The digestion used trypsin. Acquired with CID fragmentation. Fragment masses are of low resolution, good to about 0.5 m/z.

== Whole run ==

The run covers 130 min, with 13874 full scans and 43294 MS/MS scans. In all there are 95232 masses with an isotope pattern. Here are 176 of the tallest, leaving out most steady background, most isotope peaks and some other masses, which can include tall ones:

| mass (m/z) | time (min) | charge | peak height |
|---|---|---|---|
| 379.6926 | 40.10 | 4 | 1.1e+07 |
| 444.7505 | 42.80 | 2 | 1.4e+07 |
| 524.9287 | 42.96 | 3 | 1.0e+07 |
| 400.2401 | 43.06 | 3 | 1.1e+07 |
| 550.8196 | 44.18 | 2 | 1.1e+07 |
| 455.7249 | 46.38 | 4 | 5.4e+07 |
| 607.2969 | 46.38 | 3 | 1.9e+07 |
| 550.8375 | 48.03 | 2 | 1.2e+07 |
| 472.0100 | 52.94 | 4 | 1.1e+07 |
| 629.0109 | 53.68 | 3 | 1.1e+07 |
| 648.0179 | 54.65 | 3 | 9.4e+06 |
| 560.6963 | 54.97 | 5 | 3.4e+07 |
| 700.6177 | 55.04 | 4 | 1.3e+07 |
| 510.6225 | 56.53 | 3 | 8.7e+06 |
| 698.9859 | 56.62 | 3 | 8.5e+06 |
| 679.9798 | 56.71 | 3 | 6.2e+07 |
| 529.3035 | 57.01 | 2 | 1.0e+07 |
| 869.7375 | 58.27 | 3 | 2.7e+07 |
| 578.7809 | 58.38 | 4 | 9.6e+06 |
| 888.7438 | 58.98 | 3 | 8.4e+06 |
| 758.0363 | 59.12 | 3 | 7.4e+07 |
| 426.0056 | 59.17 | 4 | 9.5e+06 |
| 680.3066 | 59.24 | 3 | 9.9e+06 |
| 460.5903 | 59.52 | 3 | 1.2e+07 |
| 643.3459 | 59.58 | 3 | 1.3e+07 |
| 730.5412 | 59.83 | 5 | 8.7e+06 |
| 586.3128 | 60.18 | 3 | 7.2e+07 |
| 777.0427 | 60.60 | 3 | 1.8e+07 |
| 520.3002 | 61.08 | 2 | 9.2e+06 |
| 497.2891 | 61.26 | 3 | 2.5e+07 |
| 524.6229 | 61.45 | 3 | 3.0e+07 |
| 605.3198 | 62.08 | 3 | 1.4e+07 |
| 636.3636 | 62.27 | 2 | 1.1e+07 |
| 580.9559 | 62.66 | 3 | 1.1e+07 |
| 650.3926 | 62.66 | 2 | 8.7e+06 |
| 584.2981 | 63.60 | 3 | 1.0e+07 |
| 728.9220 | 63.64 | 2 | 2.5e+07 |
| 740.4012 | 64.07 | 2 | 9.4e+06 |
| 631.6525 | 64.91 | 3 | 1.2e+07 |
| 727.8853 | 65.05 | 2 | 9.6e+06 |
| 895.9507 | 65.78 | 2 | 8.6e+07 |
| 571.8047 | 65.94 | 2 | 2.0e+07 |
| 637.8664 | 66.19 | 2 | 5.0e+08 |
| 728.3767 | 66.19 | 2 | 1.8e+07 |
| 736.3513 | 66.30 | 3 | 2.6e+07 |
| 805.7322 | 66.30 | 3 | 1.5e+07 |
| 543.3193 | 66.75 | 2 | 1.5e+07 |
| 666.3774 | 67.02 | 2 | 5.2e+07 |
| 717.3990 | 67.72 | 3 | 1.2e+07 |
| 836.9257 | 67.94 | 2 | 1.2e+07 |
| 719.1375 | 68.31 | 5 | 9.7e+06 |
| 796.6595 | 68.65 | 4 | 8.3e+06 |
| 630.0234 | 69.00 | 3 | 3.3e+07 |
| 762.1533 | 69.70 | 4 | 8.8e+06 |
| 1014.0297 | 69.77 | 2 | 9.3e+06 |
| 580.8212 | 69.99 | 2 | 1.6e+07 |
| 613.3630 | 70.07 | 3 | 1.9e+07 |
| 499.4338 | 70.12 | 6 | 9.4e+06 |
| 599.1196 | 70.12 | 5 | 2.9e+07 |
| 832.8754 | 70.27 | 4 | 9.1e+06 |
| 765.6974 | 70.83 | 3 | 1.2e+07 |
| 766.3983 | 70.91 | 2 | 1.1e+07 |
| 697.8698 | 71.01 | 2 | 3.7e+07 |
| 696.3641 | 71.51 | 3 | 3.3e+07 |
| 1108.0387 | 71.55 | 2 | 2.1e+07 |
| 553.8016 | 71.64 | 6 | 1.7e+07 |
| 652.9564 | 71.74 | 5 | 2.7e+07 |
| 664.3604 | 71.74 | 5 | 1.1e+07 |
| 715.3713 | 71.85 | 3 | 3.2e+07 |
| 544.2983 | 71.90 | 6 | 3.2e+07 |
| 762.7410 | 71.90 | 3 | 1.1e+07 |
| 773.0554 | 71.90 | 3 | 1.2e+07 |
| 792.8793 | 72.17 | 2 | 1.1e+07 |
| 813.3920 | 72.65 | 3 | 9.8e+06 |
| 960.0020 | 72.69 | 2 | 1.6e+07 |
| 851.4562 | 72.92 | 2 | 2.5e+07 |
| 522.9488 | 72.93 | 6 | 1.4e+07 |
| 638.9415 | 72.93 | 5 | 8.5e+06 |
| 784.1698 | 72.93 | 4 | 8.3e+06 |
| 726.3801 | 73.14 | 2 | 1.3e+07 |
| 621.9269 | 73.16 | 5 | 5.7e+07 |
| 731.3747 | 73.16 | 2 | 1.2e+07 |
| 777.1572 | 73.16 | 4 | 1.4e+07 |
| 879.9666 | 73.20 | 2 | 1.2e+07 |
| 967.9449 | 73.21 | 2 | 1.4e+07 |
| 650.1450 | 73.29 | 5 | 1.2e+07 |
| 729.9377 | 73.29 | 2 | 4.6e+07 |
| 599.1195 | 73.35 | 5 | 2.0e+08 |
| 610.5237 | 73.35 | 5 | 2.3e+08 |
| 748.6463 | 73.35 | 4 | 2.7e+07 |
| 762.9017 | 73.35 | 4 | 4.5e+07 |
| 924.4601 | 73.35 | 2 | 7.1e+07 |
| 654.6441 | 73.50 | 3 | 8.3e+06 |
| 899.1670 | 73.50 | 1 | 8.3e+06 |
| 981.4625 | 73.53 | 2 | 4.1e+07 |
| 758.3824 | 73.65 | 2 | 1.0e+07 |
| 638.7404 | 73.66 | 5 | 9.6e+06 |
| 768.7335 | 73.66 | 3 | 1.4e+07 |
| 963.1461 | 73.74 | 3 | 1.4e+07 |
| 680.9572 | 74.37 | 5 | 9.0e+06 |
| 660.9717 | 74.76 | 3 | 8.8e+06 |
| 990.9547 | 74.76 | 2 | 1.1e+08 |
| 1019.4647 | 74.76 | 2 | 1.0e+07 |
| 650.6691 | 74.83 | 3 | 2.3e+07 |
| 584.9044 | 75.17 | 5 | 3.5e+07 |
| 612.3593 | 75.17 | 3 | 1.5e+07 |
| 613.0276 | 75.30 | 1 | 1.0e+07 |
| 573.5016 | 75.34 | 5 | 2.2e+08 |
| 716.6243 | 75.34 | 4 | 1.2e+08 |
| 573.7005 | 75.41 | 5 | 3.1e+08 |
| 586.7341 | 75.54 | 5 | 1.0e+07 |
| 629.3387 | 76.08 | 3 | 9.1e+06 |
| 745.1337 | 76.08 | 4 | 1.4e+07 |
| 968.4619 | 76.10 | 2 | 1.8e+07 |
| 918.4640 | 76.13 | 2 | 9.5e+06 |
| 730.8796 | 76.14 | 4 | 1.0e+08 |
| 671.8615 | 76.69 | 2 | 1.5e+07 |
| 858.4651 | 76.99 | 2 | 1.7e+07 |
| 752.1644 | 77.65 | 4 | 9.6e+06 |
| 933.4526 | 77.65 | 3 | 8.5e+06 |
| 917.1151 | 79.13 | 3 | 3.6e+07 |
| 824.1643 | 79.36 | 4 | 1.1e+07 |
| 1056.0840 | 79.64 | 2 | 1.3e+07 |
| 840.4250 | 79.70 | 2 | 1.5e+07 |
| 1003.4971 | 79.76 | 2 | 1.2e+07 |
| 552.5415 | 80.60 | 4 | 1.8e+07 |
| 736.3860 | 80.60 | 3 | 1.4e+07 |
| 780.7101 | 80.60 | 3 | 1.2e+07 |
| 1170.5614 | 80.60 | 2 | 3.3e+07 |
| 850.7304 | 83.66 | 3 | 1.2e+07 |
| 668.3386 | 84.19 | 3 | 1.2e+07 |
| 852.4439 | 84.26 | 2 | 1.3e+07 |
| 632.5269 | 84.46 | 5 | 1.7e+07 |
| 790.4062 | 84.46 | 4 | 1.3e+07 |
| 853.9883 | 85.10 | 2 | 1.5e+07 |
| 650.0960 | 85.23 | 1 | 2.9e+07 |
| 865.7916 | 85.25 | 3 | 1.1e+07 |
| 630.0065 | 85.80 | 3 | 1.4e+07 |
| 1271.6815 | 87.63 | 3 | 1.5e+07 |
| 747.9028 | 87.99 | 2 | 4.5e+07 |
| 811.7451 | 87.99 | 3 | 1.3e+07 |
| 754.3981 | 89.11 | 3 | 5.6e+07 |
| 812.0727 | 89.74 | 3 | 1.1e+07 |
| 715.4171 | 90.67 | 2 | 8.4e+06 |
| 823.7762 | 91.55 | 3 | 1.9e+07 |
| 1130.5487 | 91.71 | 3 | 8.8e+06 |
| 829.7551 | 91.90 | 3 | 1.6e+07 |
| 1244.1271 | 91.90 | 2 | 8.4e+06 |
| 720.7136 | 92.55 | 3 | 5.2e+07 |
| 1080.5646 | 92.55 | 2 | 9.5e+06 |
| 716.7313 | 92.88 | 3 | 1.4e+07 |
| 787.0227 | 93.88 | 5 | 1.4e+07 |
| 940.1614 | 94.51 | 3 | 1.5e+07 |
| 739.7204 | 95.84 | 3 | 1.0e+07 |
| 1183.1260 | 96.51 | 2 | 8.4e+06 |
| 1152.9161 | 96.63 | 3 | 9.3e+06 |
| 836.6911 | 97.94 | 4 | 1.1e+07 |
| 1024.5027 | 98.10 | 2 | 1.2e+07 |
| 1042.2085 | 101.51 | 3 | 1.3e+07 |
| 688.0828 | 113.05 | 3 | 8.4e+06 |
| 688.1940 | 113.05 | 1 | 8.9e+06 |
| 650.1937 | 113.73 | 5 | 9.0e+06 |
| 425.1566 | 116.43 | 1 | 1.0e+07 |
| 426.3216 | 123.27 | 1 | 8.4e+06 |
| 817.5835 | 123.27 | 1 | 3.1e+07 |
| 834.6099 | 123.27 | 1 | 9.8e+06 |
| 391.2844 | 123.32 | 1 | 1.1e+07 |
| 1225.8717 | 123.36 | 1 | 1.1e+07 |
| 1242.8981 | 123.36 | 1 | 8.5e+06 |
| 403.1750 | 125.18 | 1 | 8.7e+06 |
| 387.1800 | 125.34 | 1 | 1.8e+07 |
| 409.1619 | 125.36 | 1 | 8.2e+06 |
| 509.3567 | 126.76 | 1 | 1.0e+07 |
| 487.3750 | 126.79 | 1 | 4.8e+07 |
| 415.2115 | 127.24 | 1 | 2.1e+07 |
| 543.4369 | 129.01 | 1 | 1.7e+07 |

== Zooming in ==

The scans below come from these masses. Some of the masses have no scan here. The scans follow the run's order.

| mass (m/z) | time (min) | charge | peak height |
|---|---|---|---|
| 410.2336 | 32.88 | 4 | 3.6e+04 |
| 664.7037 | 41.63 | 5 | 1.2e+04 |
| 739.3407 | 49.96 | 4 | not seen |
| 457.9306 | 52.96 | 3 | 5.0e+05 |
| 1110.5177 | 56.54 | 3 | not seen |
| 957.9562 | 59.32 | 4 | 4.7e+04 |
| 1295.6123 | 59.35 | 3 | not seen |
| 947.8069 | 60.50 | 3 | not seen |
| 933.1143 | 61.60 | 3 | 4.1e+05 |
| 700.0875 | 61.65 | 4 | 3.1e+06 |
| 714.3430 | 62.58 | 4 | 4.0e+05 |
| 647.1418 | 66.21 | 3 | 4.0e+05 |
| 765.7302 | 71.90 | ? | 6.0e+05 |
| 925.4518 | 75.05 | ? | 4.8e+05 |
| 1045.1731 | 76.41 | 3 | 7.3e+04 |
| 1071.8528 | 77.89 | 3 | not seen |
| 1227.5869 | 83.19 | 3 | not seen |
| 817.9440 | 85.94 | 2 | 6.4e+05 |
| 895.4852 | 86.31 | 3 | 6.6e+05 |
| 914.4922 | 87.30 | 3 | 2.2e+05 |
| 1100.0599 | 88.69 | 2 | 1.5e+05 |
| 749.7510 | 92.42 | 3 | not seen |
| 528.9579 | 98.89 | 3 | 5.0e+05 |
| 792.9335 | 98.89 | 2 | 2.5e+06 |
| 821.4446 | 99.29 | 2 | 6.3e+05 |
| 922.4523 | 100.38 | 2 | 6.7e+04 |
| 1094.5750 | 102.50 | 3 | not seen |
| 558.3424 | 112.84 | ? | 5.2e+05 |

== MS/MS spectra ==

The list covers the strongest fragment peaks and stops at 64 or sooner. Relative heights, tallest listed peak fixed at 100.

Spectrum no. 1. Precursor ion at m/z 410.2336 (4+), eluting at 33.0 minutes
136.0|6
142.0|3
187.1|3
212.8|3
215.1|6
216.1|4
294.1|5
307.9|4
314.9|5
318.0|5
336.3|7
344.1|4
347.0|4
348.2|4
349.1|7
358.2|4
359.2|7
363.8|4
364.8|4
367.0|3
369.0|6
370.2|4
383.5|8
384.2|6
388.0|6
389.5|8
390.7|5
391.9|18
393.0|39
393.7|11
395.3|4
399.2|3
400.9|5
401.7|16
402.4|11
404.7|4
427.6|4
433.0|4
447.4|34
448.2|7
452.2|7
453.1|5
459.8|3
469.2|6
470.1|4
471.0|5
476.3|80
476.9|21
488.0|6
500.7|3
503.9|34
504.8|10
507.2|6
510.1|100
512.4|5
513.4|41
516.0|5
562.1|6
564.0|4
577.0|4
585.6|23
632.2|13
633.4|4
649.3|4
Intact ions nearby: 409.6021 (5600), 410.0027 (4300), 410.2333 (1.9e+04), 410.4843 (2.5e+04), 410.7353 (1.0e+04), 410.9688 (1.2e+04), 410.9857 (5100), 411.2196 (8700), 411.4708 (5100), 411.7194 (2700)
Annotation: 136.0 imm(Y), 447.4 y8²⁺, 503.9 y9²⁺, 585.6 y10²⁺, 632.2 b5, 633.4 b5+i
Best match: KVIQYLAHVASSH(+57.02)K (long shot, 20%); else KVIQYLAH(+57.02)VASSHK (long shot, 15%)
Localization is not certain.

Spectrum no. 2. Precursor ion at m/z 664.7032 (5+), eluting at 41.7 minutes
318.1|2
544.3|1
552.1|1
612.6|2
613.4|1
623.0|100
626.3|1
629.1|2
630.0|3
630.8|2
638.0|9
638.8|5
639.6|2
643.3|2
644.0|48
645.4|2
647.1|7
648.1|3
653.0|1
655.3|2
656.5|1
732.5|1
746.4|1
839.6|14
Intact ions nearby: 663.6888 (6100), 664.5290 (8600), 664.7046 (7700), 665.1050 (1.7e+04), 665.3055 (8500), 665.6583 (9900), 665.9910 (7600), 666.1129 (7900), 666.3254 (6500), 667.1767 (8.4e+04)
Annotation: no assignments
Best match: no confident match

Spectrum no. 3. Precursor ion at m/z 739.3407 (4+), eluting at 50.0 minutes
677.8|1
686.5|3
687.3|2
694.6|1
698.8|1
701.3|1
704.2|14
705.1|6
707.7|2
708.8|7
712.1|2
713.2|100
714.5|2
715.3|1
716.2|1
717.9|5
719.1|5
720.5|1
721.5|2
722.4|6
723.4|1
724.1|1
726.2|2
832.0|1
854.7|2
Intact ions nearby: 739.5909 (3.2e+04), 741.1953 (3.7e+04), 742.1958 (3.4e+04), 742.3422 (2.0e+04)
Annotation: no assignments
Best match: unidentified

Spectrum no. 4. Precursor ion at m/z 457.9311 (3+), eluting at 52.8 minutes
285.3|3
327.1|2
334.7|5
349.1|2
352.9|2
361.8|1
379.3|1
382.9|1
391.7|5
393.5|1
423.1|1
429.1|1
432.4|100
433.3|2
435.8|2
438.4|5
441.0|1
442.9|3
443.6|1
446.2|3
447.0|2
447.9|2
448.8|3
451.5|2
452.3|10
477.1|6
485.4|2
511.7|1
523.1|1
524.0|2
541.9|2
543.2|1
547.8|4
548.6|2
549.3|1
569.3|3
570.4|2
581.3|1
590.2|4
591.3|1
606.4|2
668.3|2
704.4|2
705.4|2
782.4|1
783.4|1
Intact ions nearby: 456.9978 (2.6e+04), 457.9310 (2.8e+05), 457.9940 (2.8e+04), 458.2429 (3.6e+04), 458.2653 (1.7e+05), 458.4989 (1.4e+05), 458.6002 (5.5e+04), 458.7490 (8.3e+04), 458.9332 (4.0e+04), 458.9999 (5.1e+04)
Annotation: 285.3 b4²⁺, 334.7 b5²⁺, 352.9 y6²⁺, 391.7 b6²⁺, 477.1 y4, 547.8 b9²⁺, 569.3 b4, 570.4 b4+i, 590.2 y5, 591.3 y5+i, 704.4 y6
Best match: (+57.02)-LRLEVNLQAMK (likely, 65%)

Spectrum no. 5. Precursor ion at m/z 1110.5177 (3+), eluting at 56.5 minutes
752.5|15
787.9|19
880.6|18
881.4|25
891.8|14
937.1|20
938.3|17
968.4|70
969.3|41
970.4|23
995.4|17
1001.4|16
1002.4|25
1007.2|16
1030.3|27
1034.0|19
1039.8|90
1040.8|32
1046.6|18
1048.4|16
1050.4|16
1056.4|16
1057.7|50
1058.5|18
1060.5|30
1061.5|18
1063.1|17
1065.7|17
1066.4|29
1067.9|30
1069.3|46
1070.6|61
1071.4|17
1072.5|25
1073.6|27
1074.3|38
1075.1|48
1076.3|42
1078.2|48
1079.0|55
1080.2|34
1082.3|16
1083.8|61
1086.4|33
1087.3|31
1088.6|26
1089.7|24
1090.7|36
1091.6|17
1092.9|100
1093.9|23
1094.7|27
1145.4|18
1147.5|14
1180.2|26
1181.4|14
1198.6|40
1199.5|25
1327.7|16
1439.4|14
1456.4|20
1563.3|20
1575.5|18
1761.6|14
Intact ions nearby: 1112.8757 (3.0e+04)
Annotation: 752.5 b12²⁺, 787.9 b13²⁺, 881.4 b14²⁺, 968.4 y10, 969.3 y10+i, 1001.4 b8 or b16²⁺, 1198.6 y12, 1199.5 y12+i, 1327.7 y13, 1563.3 b27²⁺
Best match: LQQIC(+57.02)RDSEDEEAWIQETEPSAASTHLGK picked at isotope +1 (likely, 75%)

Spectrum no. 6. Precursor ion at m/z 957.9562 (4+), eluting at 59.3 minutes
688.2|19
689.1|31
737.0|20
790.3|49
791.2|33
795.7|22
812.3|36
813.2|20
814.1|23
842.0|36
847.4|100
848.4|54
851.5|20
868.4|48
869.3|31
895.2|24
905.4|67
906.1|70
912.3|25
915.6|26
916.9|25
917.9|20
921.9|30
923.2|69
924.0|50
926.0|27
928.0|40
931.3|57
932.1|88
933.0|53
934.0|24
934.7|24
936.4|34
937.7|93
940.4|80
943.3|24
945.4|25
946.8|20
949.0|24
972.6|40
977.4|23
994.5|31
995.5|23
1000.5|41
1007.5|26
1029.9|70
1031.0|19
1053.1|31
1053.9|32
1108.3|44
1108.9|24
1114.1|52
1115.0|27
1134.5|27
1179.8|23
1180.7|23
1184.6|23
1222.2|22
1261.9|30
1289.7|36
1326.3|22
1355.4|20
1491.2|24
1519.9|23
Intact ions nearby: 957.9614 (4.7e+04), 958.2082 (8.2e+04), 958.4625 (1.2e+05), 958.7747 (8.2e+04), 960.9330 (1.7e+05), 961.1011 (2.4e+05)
Annotation: 790.3 y8, 791.2 y8+i, 812.3 b9, 813.2 b9+i, 847.4 y9, 848.4 y9+i, 851.5 b17²⁺, 915.6 b18²⁺, 943.3 y19²⁺, 1053.9 b20²⁺, 1261.9 b24²⁺, 1326.3 b25²⁺, 1491.2 b29²⁺, 1519.9 b30²⁺
Best match: SGGASEPLLPHQPSLETQLYC(+57.02)GQAEGGSEGPSTSGTLK picked at isotope +1 (likely, 75%); else SGGASEPLLPHQPSLETQ(+0.98)LYC(+57.02)GQAEGGSEGPSTSGTLK (long shot, 5%)

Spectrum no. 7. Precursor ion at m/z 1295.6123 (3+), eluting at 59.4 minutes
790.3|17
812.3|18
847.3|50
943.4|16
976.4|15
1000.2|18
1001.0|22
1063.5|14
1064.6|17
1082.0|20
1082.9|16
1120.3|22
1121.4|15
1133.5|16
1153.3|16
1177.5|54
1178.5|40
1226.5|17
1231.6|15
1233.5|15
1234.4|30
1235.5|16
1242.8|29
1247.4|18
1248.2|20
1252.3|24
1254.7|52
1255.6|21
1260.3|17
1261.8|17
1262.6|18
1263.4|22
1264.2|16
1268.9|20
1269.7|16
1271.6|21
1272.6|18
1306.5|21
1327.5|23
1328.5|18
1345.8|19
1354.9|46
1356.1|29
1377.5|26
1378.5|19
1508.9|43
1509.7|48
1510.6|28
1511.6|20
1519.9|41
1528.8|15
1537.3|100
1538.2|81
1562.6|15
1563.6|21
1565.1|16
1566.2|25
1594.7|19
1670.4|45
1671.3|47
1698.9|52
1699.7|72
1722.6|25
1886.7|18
Annotation: 790.3 y8, 812.3 b9, 847.3 y9, 943.4 y19²⁺, 976.4 y10, 1000.2 y20²⁺ or b19²⁺, 1063.5 y11, 1082.0 b20²⁺, 1120.3 y12, 1121.4 y12+i, 1177.5 y13, 1178.5 y13+i, 1226.5 y24-H2O²⁺, 1231.6 b12, 1254.7 b23²⁺, 1306.5 y14, 1327.5 y26²⁺, 1354.9 b25²⁺, 1377.5 y15, 1378.5 y15+i, 1519.9 b29²⁺, 1537.3 y29²⁺, 1562.6 y17, 1698.9 y32²⁺, 1722.6 y18, 1886.7 b18
Best match: SGGASEPLLPH(+57.02)QPSLETQLYC(+57.02)GQAEGGSEGPSTSGTLK (long shot, 20%); else SGGASE(+57.02)PLLPHQPSLETQLYC(+57.02)GQAEGGSEGPSTSGTLK (long shot, 10%)
Localization is not certain.

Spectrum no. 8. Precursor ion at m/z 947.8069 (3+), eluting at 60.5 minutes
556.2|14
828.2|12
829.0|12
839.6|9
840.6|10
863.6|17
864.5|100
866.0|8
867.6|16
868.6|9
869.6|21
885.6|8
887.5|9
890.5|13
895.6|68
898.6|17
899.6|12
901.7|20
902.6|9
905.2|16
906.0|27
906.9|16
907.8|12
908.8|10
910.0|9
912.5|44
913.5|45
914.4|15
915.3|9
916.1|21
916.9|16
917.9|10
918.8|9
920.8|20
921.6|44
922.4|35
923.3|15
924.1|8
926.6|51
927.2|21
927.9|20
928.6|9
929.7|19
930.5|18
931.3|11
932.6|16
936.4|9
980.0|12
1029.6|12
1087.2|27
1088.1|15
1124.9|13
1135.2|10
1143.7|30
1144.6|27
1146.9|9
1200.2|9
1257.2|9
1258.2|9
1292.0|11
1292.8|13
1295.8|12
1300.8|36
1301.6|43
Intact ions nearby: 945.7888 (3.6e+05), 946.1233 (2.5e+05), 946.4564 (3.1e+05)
Annotation: 556.2 b5, 864.5 y7-H2O, 898.6 y15²⁺, 980.0 y16²⁺, 1087.2 y18²⁺, 1143.7 y19²⁺, 1200.2 y20²⁺, 1257.2 y21²⁺, 1300.8 y22²⁺
Best match: (+57.02)-ALSNLIDVYHNYSNIQGNHHALYK (long shot, 30%)

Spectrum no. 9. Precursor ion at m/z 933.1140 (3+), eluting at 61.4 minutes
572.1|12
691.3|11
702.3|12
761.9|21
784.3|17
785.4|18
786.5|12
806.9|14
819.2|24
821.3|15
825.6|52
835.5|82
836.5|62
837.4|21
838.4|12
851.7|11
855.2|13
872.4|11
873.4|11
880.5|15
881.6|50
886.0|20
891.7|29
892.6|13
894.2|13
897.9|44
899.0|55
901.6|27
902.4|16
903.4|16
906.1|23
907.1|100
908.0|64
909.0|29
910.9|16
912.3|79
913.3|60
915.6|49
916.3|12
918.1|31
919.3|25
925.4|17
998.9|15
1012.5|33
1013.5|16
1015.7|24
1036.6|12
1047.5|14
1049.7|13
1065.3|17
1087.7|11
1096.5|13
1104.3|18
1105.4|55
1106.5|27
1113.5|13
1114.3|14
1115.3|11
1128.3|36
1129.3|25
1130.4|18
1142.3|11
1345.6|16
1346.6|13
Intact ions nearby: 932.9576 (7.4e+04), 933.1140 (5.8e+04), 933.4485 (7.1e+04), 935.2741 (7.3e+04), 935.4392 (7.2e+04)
Annotation: 572.1 b4, 784.3 b6, 806.9 y15²⁺, 821.3 y7-NH3, 835.5 y16²⁺, 894.2 b7-H2O, 912.3 b7, 925.4 y8, 1012.5 y9, 1065.3 y20²⁺, 1105.4 b20²⁺, 1113.5 y21²⁺, 1128.3 b9, 1129.3 b9+i, 1345.6 y12, 1346.6 y12+i
Best match: NWRDPDQTDGPGLGYLSSHIANVER (near certain, 99%)

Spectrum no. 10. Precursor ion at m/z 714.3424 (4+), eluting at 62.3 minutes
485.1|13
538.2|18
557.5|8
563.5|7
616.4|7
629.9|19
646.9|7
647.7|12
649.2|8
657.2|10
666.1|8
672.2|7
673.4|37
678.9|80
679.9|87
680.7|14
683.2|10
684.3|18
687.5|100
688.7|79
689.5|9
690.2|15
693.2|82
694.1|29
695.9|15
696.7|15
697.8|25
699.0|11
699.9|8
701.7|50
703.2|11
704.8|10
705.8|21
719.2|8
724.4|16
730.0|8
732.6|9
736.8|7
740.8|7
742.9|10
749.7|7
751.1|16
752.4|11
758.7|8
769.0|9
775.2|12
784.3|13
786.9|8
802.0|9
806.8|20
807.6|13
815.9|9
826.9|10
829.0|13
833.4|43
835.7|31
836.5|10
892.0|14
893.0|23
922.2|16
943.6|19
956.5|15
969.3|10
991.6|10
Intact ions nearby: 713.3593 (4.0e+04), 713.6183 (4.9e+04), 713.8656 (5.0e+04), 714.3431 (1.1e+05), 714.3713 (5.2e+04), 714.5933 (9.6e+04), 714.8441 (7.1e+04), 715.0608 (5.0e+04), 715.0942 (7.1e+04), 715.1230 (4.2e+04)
Annotation: 563.5 y10²⁺, 672.2 y19³⁺, 673.4 y12²⁺, 699.0 b12²⁺, 701.7 y6, 730.0 y13²⁺, 758.7 y14²⁺, 806.8 y15²⁺, 833.4 y23³⁺, 835.7 y16²⁺, 893.0 y17²⁺, 922.2 b16²⁺, 943.6 y18²⁺, 969.3 b7
Best match: (+57.02)-NWRDPDQTDGPGLGYLSSHIANVER (toss-up, 40%); else NWRDPD(+57.02)QTDGPGLGYLSSHIANVER (long shot, 5%); else NWRD(+57.02)PDQTDGPGLGYLSSHIANVER (long shot, 5%)
Localization is not certain.

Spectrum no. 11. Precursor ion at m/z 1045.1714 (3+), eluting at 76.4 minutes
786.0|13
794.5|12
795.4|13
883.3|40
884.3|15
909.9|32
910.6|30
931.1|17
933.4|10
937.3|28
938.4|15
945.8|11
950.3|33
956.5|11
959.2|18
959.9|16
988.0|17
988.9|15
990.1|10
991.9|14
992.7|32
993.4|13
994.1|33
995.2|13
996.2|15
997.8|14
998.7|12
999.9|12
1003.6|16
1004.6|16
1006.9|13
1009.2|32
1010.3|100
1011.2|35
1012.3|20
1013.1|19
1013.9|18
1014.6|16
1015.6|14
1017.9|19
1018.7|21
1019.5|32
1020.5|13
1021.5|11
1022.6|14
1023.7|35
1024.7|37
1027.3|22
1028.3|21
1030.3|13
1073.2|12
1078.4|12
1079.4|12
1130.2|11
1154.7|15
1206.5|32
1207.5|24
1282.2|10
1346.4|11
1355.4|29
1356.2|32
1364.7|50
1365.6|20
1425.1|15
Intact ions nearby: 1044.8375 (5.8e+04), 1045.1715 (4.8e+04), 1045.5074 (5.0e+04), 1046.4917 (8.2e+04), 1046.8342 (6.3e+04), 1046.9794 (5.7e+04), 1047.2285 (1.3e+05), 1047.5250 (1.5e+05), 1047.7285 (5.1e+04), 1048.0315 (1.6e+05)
Annotation: 909.9 y24³⁺, 945.8 y15²⁺, 1010.3 y16²⁺
Best match: GNSFPASLVVAAEEGDREQEDLDRWVSR picked at isotope +1 (long shot, 35%)

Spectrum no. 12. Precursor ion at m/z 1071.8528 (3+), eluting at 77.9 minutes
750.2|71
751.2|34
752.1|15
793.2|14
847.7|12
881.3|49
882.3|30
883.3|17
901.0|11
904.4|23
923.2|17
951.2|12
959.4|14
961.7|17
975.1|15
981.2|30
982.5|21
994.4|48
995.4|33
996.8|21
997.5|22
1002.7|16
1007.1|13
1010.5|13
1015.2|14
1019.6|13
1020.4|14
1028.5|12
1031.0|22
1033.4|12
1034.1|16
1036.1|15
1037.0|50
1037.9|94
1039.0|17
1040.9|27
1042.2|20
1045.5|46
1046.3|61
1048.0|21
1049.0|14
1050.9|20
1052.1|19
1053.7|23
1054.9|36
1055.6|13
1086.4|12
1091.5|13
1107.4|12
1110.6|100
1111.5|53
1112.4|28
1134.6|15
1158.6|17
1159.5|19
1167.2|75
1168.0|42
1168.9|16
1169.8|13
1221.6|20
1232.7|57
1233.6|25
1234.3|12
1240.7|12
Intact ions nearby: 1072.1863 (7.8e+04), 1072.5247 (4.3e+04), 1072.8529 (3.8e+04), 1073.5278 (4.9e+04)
Annotation: 750.2 y6, 751.2 y6+i, 793.2 b7, 881.3 y7, 882.3 y7+i, 904.4 b16²⁺, 994.4 y8, 995.4 y8+i, 1040.9 y18²⁺, 1107.4 y9, 1110.6 b20²⁺, 1167.2 b21²⁺, 1221.6 y10, 1232.7 b22²⁺
Best match: (+57.02)-VVLHDGDPNEPVSDYINANIIMPEFETK (long shot, 20%); else VVLH(+57.02)DGDPNEPVSDYINANIIMPEFETK (long shot, 10%)
Localization is not certain.

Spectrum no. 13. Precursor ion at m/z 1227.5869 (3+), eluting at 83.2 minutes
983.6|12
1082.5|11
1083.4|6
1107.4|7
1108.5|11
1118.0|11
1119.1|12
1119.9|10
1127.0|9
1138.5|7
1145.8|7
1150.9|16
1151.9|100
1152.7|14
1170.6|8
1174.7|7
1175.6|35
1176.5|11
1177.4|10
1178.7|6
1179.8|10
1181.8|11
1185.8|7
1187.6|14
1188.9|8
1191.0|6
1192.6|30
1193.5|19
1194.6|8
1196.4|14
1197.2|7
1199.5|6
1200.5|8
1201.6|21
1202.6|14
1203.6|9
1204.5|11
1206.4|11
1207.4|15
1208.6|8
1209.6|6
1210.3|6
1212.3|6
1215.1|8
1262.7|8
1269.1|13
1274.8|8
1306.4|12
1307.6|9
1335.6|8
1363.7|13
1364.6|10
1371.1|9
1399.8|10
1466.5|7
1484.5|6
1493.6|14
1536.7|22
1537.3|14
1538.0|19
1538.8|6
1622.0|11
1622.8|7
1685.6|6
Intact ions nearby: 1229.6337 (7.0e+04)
Annotation: 1082.5 y20²⁺, 1118.0 y21²⁺, 1151.9 y32³⁺, 1170.6 b23-H2O²⁺, 1175.6 y22²⁺, 1179.8 b23²⁺, 1199.5 b11-NH3, 1493.6 y27²⁺, 1536.7 y28²⁺, 1622.0 y30²⁺
Best match: LDPLGISC(+57.02)VNFDDAPVTVSSNVGFYGLHESDLDK (very likely, 90%)

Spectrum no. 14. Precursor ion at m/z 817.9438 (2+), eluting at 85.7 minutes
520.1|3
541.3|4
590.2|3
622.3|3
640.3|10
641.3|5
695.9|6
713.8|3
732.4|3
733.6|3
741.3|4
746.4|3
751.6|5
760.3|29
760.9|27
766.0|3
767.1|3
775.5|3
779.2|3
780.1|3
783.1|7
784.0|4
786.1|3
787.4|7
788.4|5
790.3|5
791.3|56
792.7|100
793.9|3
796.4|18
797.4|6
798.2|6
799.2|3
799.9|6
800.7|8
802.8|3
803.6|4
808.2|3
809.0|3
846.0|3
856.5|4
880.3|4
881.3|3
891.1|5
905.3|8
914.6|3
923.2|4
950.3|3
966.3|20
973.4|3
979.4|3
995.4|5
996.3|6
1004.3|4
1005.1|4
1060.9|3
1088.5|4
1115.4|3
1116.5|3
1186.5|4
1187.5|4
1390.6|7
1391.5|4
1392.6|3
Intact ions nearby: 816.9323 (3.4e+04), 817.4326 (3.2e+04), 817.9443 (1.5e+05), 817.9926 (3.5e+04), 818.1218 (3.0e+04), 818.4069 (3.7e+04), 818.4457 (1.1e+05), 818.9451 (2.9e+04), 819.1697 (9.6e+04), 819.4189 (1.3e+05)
Annotation: 520.1 y5, 541.3 b4, 622.3 b5-H2O, 640.3 b5, 641.3 b5+i, 741.3 b6, 760.3 b13²⁺, 995.4 y9, 1186.5 b10, 1390.6 b12, 1391.5 b12+i
Best match: (+57.02)-LKEIVTNFLAGFEP (long shot, 35%)

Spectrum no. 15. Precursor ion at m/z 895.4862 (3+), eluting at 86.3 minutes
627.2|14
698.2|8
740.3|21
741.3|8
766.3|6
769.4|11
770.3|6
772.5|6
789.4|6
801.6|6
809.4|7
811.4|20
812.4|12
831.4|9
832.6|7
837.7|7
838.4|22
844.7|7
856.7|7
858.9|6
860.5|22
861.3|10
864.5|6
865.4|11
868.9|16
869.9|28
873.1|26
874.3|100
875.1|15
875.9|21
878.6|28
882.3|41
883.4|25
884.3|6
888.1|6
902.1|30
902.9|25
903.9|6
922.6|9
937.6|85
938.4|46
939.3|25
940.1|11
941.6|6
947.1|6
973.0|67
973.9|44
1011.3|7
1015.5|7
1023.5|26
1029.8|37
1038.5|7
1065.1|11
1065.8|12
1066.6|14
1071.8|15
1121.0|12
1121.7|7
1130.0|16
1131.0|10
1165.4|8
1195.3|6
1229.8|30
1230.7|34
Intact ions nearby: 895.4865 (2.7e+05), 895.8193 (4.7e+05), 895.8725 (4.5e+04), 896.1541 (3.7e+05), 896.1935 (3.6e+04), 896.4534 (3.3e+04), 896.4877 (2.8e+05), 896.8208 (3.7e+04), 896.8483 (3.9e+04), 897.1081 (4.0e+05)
Annotation: 627.2 b6, 740.3 b7, 741.3 b7+i, 789.4 y14²⁺, 811.4 b8, 812.4 b8+i, 882.3 b9 or b18²⁺, 902.1 y17²⁺, 937.6 y18²⁺, 973.0 y19²⁺, 1029.8 y20²⁺, 1065.1 y21²⁺, 1130.0 y22²⁺, 1165.4 y10, 1229.8 y24²⁺
Best match: IIAEEAIAAGAPVEALKDSLGEELFK (very likely, 90%)

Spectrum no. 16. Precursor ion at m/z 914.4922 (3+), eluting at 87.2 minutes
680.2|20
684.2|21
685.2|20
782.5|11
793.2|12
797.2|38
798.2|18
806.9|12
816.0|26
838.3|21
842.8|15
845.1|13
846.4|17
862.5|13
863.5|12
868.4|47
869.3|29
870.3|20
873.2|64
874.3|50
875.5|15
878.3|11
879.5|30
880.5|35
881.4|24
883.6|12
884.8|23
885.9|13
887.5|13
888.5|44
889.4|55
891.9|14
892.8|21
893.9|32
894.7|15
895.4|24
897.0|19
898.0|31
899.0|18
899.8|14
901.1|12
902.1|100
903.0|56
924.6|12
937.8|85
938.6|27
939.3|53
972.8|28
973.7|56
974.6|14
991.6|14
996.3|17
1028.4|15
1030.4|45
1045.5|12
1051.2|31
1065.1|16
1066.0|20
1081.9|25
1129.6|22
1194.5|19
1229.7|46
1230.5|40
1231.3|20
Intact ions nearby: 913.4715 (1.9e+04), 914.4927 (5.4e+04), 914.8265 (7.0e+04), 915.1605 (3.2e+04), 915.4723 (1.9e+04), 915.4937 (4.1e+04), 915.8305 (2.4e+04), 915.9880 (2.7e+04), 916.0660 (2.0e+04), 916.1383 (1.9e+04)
Annotation: 684.2 b6, 797.2 b7, 798.2 b7+i, 868.4 b8, 869.3 b8+i, 873.2 y16²⁺, 902.1 y17²⁺, 937.8 y18²⁺, 939.3 b9, 996.3 b10, 1065.1 y21²⁺, 1129.6 y22²⁺, 1229.7 y24²⁺
Best match: (+57.02)-IIAEEAIAAGAPVEALKDSLGEELFK (toss-up, 40%)

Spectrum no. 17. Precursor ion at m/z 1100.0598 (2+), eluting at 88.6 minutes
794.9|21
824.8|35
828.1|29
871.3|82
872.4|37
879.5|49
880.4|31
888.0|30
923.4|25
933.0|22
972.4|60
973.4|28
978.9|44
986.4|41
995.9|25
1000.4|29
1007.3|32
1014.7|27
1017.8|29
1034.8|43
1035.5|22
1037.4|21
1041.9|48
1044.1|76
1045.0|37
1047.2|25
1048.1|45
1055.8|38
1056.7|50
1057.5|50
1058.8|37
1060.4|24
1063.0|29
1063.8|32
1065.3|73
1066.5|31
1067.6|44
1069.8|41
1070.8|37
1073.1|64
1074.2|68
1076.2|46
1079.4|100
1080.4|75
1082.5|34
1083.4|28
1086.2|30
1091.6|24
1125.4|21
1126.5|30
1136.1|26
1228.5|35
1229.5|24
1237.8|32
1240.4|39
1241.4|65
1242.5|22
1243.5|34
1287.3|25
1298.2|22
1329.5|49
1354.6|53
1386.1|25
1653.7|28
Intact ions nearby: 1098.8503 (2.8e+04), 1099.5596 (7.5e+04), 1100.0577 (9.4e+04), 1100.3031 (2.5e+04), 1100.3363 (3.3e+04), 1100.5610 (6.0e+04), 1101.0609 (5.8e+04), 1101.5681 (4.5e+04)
Annotation: 879.5 y7, 880.4 y7+i, 1125.4 y9, 1240.4 y10, 1653.7 y14
Best match: TMTVINN(+0.98)AIDFVQDNYVLK (long shot, 10%); else TMTVINNAIDFVQDNYVLK picked at isotope +1 (long shot, 10%); else TMTVINNAIDFVQDN(+0.98)YVLK (long shot, 10%); else TMTVIN(+0.98)NAIDFVQDNYVLK (long shot, 5%)
The 1 Da shift has two readings: isotope or deamidation.

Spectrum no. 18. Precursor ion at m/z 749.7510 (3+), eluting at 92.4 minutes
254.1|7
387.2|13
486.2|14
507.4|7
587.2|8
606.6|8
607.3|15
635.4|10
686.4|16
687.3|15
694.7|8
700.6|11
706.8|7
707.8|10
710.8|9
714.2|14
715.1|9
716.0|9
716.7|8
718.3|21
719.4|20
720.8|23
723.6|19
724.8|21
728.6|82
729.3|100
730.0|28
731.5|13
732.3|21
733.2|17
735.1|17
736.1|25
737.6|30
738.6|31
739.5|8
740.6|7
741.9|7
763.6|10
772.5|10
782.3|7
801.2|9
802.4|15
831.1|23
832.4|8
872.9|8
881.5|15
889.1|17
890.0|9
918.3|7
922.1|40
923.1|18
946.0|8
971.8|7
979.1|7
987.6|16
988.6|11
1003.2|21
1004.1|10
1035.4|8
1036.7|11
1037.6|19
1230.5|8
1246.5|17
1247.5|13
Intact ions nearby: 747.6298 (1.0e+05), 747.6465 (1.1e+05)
Annotation: 387.2 y3, 486.2 y4, 507.4 b10²⁺, 587.2 y5, 635.4 b13²⁺, 686.4 y6, 707.8 b14-H2O²⁺, 716.7 b14²⁺, 772.5 b15-H2O²⁺, 802.4 y15²⁺, 831.1 b16²⁺, 881.5 b17²⁺, 922.1 b18-H2O²⁺, 987.6 b19²⁺, 1035.4 y9
Best match: (+57.02)-TGLTTLAQAVQAGYEVTVLVR (toss-up, 40%)

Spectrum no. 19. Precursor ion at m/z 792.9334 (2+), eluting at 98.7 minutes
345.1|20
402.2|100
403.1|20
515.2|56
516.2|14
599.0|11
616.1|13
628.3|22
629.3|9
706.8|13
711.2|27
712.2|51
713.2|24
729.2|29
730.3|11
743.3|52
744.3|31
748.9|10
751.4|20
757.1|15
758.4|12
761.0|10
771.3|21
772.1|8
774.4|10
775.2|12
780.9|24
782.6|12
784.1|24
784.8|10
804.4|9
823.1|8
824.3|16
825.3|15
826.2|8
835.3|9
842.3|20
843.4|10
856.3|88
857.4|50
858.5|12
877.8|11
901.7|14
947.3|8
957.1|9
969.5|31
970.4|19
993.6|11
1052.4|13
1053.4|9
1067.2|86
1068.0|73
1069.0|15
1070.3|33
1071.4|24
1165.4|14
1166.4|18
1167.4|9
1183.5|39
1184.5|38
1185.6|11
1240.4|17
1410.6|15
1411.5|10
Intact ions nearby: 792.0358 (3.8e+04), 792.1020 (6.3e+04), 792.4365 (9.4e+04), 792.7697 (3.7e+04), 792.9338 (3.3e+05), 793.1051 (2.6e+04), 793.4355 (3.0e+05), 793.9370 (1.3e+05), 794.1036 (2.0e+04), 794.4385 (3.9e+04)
Annotation: 345.1 y3, 402.2 y4, 403.1 y4+i, 515.2 y5, 516.2 y5+i, 616.1 b6, 628.3 y6, 629.3 y6+i, 706.8 y13²⁺, 711.2 b7-H2O, 712.2 b7-NH3, 713.2 b7-NH3+i, 729.2 b7, 730.3 b7+i, 743.3 y7, 744.3 y7+i, 784.1 prec-H2O²⁺, 824.3 b8-H2O, 842.3 b8, 843.4 b8+i, 856.3 y8, 857.4 y8+i, 969.5 y9, 970.4 y9+i, 1052.4 b10-H2O, 1070.3 b10 or y10, 1165.4 b11-H2O, 1166.4 b11-NH3, 1167.4 b11-NH3+i, 1183.5 b11, 1184.5 y11, 1185.6 y11+i, 1240.4 b12, 1410.6 b14, 1411.5 b14+i
Best match: GDVENTILDILGGLR (near certain, 99%)

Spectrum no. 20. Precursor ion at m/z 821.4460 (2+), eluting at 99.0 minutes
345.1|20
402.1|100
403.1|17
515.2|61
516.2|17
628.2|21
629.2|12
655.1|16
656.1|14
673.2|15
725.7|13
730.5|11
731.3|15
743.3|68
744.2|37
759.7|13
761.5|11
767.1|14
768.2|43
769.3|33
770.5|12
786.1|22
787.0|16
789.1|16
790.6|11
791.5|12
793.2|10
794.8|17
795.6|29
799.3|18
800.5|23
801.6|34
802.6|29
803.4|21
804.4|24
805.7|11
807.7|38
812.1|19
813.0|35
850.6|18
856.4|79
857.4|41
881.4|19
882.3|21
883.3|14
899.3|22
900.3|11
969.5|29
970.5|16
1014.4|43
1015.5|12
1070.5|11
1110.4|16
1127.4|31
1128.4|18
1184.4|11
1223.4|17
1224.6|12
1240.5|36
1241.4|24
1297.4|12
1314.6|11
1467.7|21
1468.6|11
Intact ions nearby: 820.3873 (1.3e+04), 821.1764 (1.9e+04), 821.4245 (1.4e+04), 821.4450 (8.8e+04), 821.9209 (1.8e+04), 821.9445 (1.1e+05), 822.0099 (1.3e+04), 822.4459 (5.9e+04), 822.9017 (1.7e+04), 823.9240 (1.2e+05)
Annotation: 345.1 y3, 402.1 y4, 403.1 y4+i, 515.2 y5, 516.2 y5+i, 628.2 y6, 629.2 y6+i, 655.1 b6-H2O, 673.2 b6, 743.3 y7, 744.2 y7+i, 768.2 b7-H2O, 786.1 b7, 856.4 y8, 857.4 y8+i, 881.4 b8-H2O, 882.3 b8-NH3, 883.3 b8-NH3+i, 899.3 b8, 900.3 b8+i, 969.5 y9, 970.5 y9+i, 1014.4 b9, 1015.5 b9+i, 1070.5 y10, 1110.4 b10-NH3, 1127.4 b10, 1128.4 b10+i, 1184.4 y11, 1223.4 b11-NH3, 1224.6 b11-NH3+i, 1240.5 b11, 1241.4 b11+i, 1297.4 b12, 1467.7 b14, 1468.6 b14+i
Best match: (+57.02)-GDVENTILDILGGLR (long shot, 35%); else GDVE(+57.02)NTILDILGGLR (long shot, 20%); else GD(+57.02)VENTILDILGGLR (long shot, 10%)
Localization is not certain.

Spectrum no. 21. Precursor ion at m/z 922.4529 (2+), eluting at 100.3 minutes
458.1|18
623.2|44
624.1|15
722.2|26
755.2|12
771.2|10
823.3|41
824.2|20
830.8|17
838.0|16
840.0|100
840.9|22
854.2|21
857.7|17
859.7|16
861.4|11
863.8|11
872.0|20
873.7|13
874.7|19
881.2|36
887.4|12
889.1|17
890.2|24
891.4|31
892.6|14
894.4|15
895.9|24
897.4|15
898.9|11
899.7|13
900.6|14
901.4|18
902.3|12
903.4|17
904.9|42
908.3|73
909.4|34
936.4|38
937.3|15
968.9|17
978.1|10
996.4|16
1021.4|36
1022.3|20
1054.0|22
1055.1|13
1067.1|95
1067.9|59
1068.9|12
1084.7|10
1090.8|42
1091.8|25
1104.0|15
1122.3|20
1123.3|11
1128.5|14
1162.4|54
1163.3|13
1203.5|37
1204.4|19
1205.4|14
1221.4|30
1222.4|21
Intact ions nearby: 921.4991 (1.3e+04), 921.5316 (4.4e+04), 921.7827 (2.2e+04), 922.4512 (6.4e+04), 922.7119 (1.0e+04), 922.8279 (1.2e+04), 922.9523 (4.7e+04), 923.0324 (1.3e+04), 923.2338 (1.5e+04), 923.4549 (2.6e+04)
Annotation: 623.2 y5, 624.1 y5+i, 722.2 y6, 823.3 y7, 824.2 y7+i, 890.2 b8-H2O, 908.3 b8, 909.4 b8+i, 936.4 y8, 937.3 y8+i, 1021.4 b9, 1022.3 b9+i, 1203.5 b11-H2O, 1221.4 b11, 1222.4 b11+i
Best match: YDQATDTILTVTENIF (likely, 80%)

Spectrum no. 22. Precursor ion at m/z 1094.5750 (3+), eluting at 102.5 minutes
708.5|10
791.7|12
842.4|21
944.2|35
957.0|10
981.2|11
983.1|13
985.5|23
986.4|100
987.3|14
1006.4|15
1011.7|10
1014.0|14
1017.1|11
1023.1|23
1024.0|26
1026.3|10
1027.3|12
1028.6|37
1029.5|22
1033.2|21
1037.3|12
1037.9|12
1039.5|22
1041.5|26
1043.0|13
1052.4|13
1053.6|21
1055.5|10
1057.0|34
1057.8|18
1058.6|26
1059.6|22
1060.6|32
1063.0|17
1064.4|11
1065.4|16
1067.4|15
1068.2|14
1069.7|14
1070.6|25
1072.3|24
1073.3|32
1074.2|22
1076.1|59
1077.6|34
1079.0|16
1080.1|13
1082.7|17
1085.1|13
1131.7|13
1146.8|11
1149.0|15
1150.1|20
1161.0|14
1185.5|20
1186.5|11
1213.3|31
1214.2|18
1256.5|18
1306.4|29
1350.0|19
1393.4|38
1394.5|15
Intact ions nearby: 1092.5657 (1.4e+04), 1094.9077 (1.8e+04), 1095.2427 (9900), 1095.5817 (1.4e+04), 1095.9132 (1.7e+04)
Annotation: 944.2 y9, 957.0 b20²⁺, 985.5 b11, 1006.4 y19²⁺, 1041.5 y20²⁺, 1057.0 y33³⁺, 1077.6 b23²⁺ or y21²⁺, 1149.0 y23²⁺, 1185.5 y12, 1186.5 y12+i, 1213.3 y25²⁺, 1306.4 y27²⁺, 1350.0 y28²⁺, 1393.4 y29²⁺
Best match: LPSQASSSVGAGSAAELVYHLAGALGTELQGLAR (very likely, 90%)

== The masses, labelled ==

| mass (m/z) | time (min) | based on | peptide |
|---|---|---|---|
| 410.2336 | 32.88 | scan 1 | KVIQYLAHVASSH(+57.02)K (only a guess) |
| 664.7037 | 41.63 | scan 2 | unassigned |
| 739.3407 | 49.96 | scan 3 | unassigned |
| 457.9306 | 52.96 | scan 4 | (+57.02)-LRLEVNLQAMK (uncertain) |
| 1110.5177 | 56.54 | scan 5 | LQQIC(+57.02)RDSEDEEAWIQETEPSAASTHLGK picked at isotope +1 (uncertain) |
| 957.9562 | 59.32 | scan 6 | SGGASEPLLPHQPSLETQLYC(+57.02)GQAEGGSEGPSTSGTLK picked at isotope +1 (uncertain) |
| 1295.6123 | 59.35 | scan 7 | SGGASEPLLPH(+57.02)QPSLETQLYC(+57.02)GQAEGGSEGPSTSGTLK (only a guess) |
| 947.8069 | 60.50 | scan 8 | (+57.02)-ALSNLIDVYHNYSNIQGNHHALYK (only a guess) |
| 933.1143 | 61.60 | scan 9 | NWRDPDQTDGPGLGYLSSHIANVER |
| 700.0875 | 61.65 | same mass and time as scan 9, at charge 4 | NWRDPDQTDGPGLGYLSSHIANVER |
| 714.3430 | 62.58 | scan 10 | (+57.02)-NWRDPDQTDGPGLGYLSSHIANVER (only a guess) |
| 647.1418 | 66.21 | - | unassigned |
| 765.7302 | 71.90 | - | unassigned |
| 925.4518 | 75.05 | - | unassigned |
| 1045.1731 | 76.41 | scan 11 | GNSFPASLVVAAEEGDREQEDLDRWVSR picked at isotope +1 (only a guess) |
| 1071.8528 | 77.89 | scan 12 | (+57.02)-VVLHDGDPNEPVSDYINANIIMPEFETK (only a guess) |
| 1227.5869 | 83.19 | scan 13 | LDPLGISC(+57.02)VNFDDAPVTVSSNVGFYGLHESDLDK |
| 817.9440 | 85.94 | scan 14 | (+57.02)-LKEIVTNFLAGFEP (only a guess) |
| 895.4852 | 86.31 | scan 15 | IIAEEAIAAGAPVEALKDSLGEELFK |
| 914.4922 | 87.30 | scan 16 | (+57.02)-IIAEEAIAAGAPVEALKDSLGEELFK (only a guess) |
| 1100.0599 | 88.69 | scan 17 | TMTVINN(+0.98)AIDFVQDNYVLK (only a guess) |
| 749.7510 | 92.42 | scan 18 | (+57.02)-TGLTTLAQAVQAGYEVTVLVR (only a guess) |
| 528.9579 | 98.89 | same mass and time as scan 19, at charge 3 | GDVENTILDILGGLR |
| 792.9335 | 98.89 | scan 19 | GDVENTILDILGGLR |
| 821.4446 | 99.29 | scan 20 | (+57.02)-GDVENTILDILGGLR (only a guess) |
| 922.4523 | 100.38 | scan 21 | YDQATDTILTVTENIF (uncertain) |
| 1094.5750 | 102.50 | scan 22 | LPSQASSSVGAGSAAELVYHLAGALGTELQGLAR |
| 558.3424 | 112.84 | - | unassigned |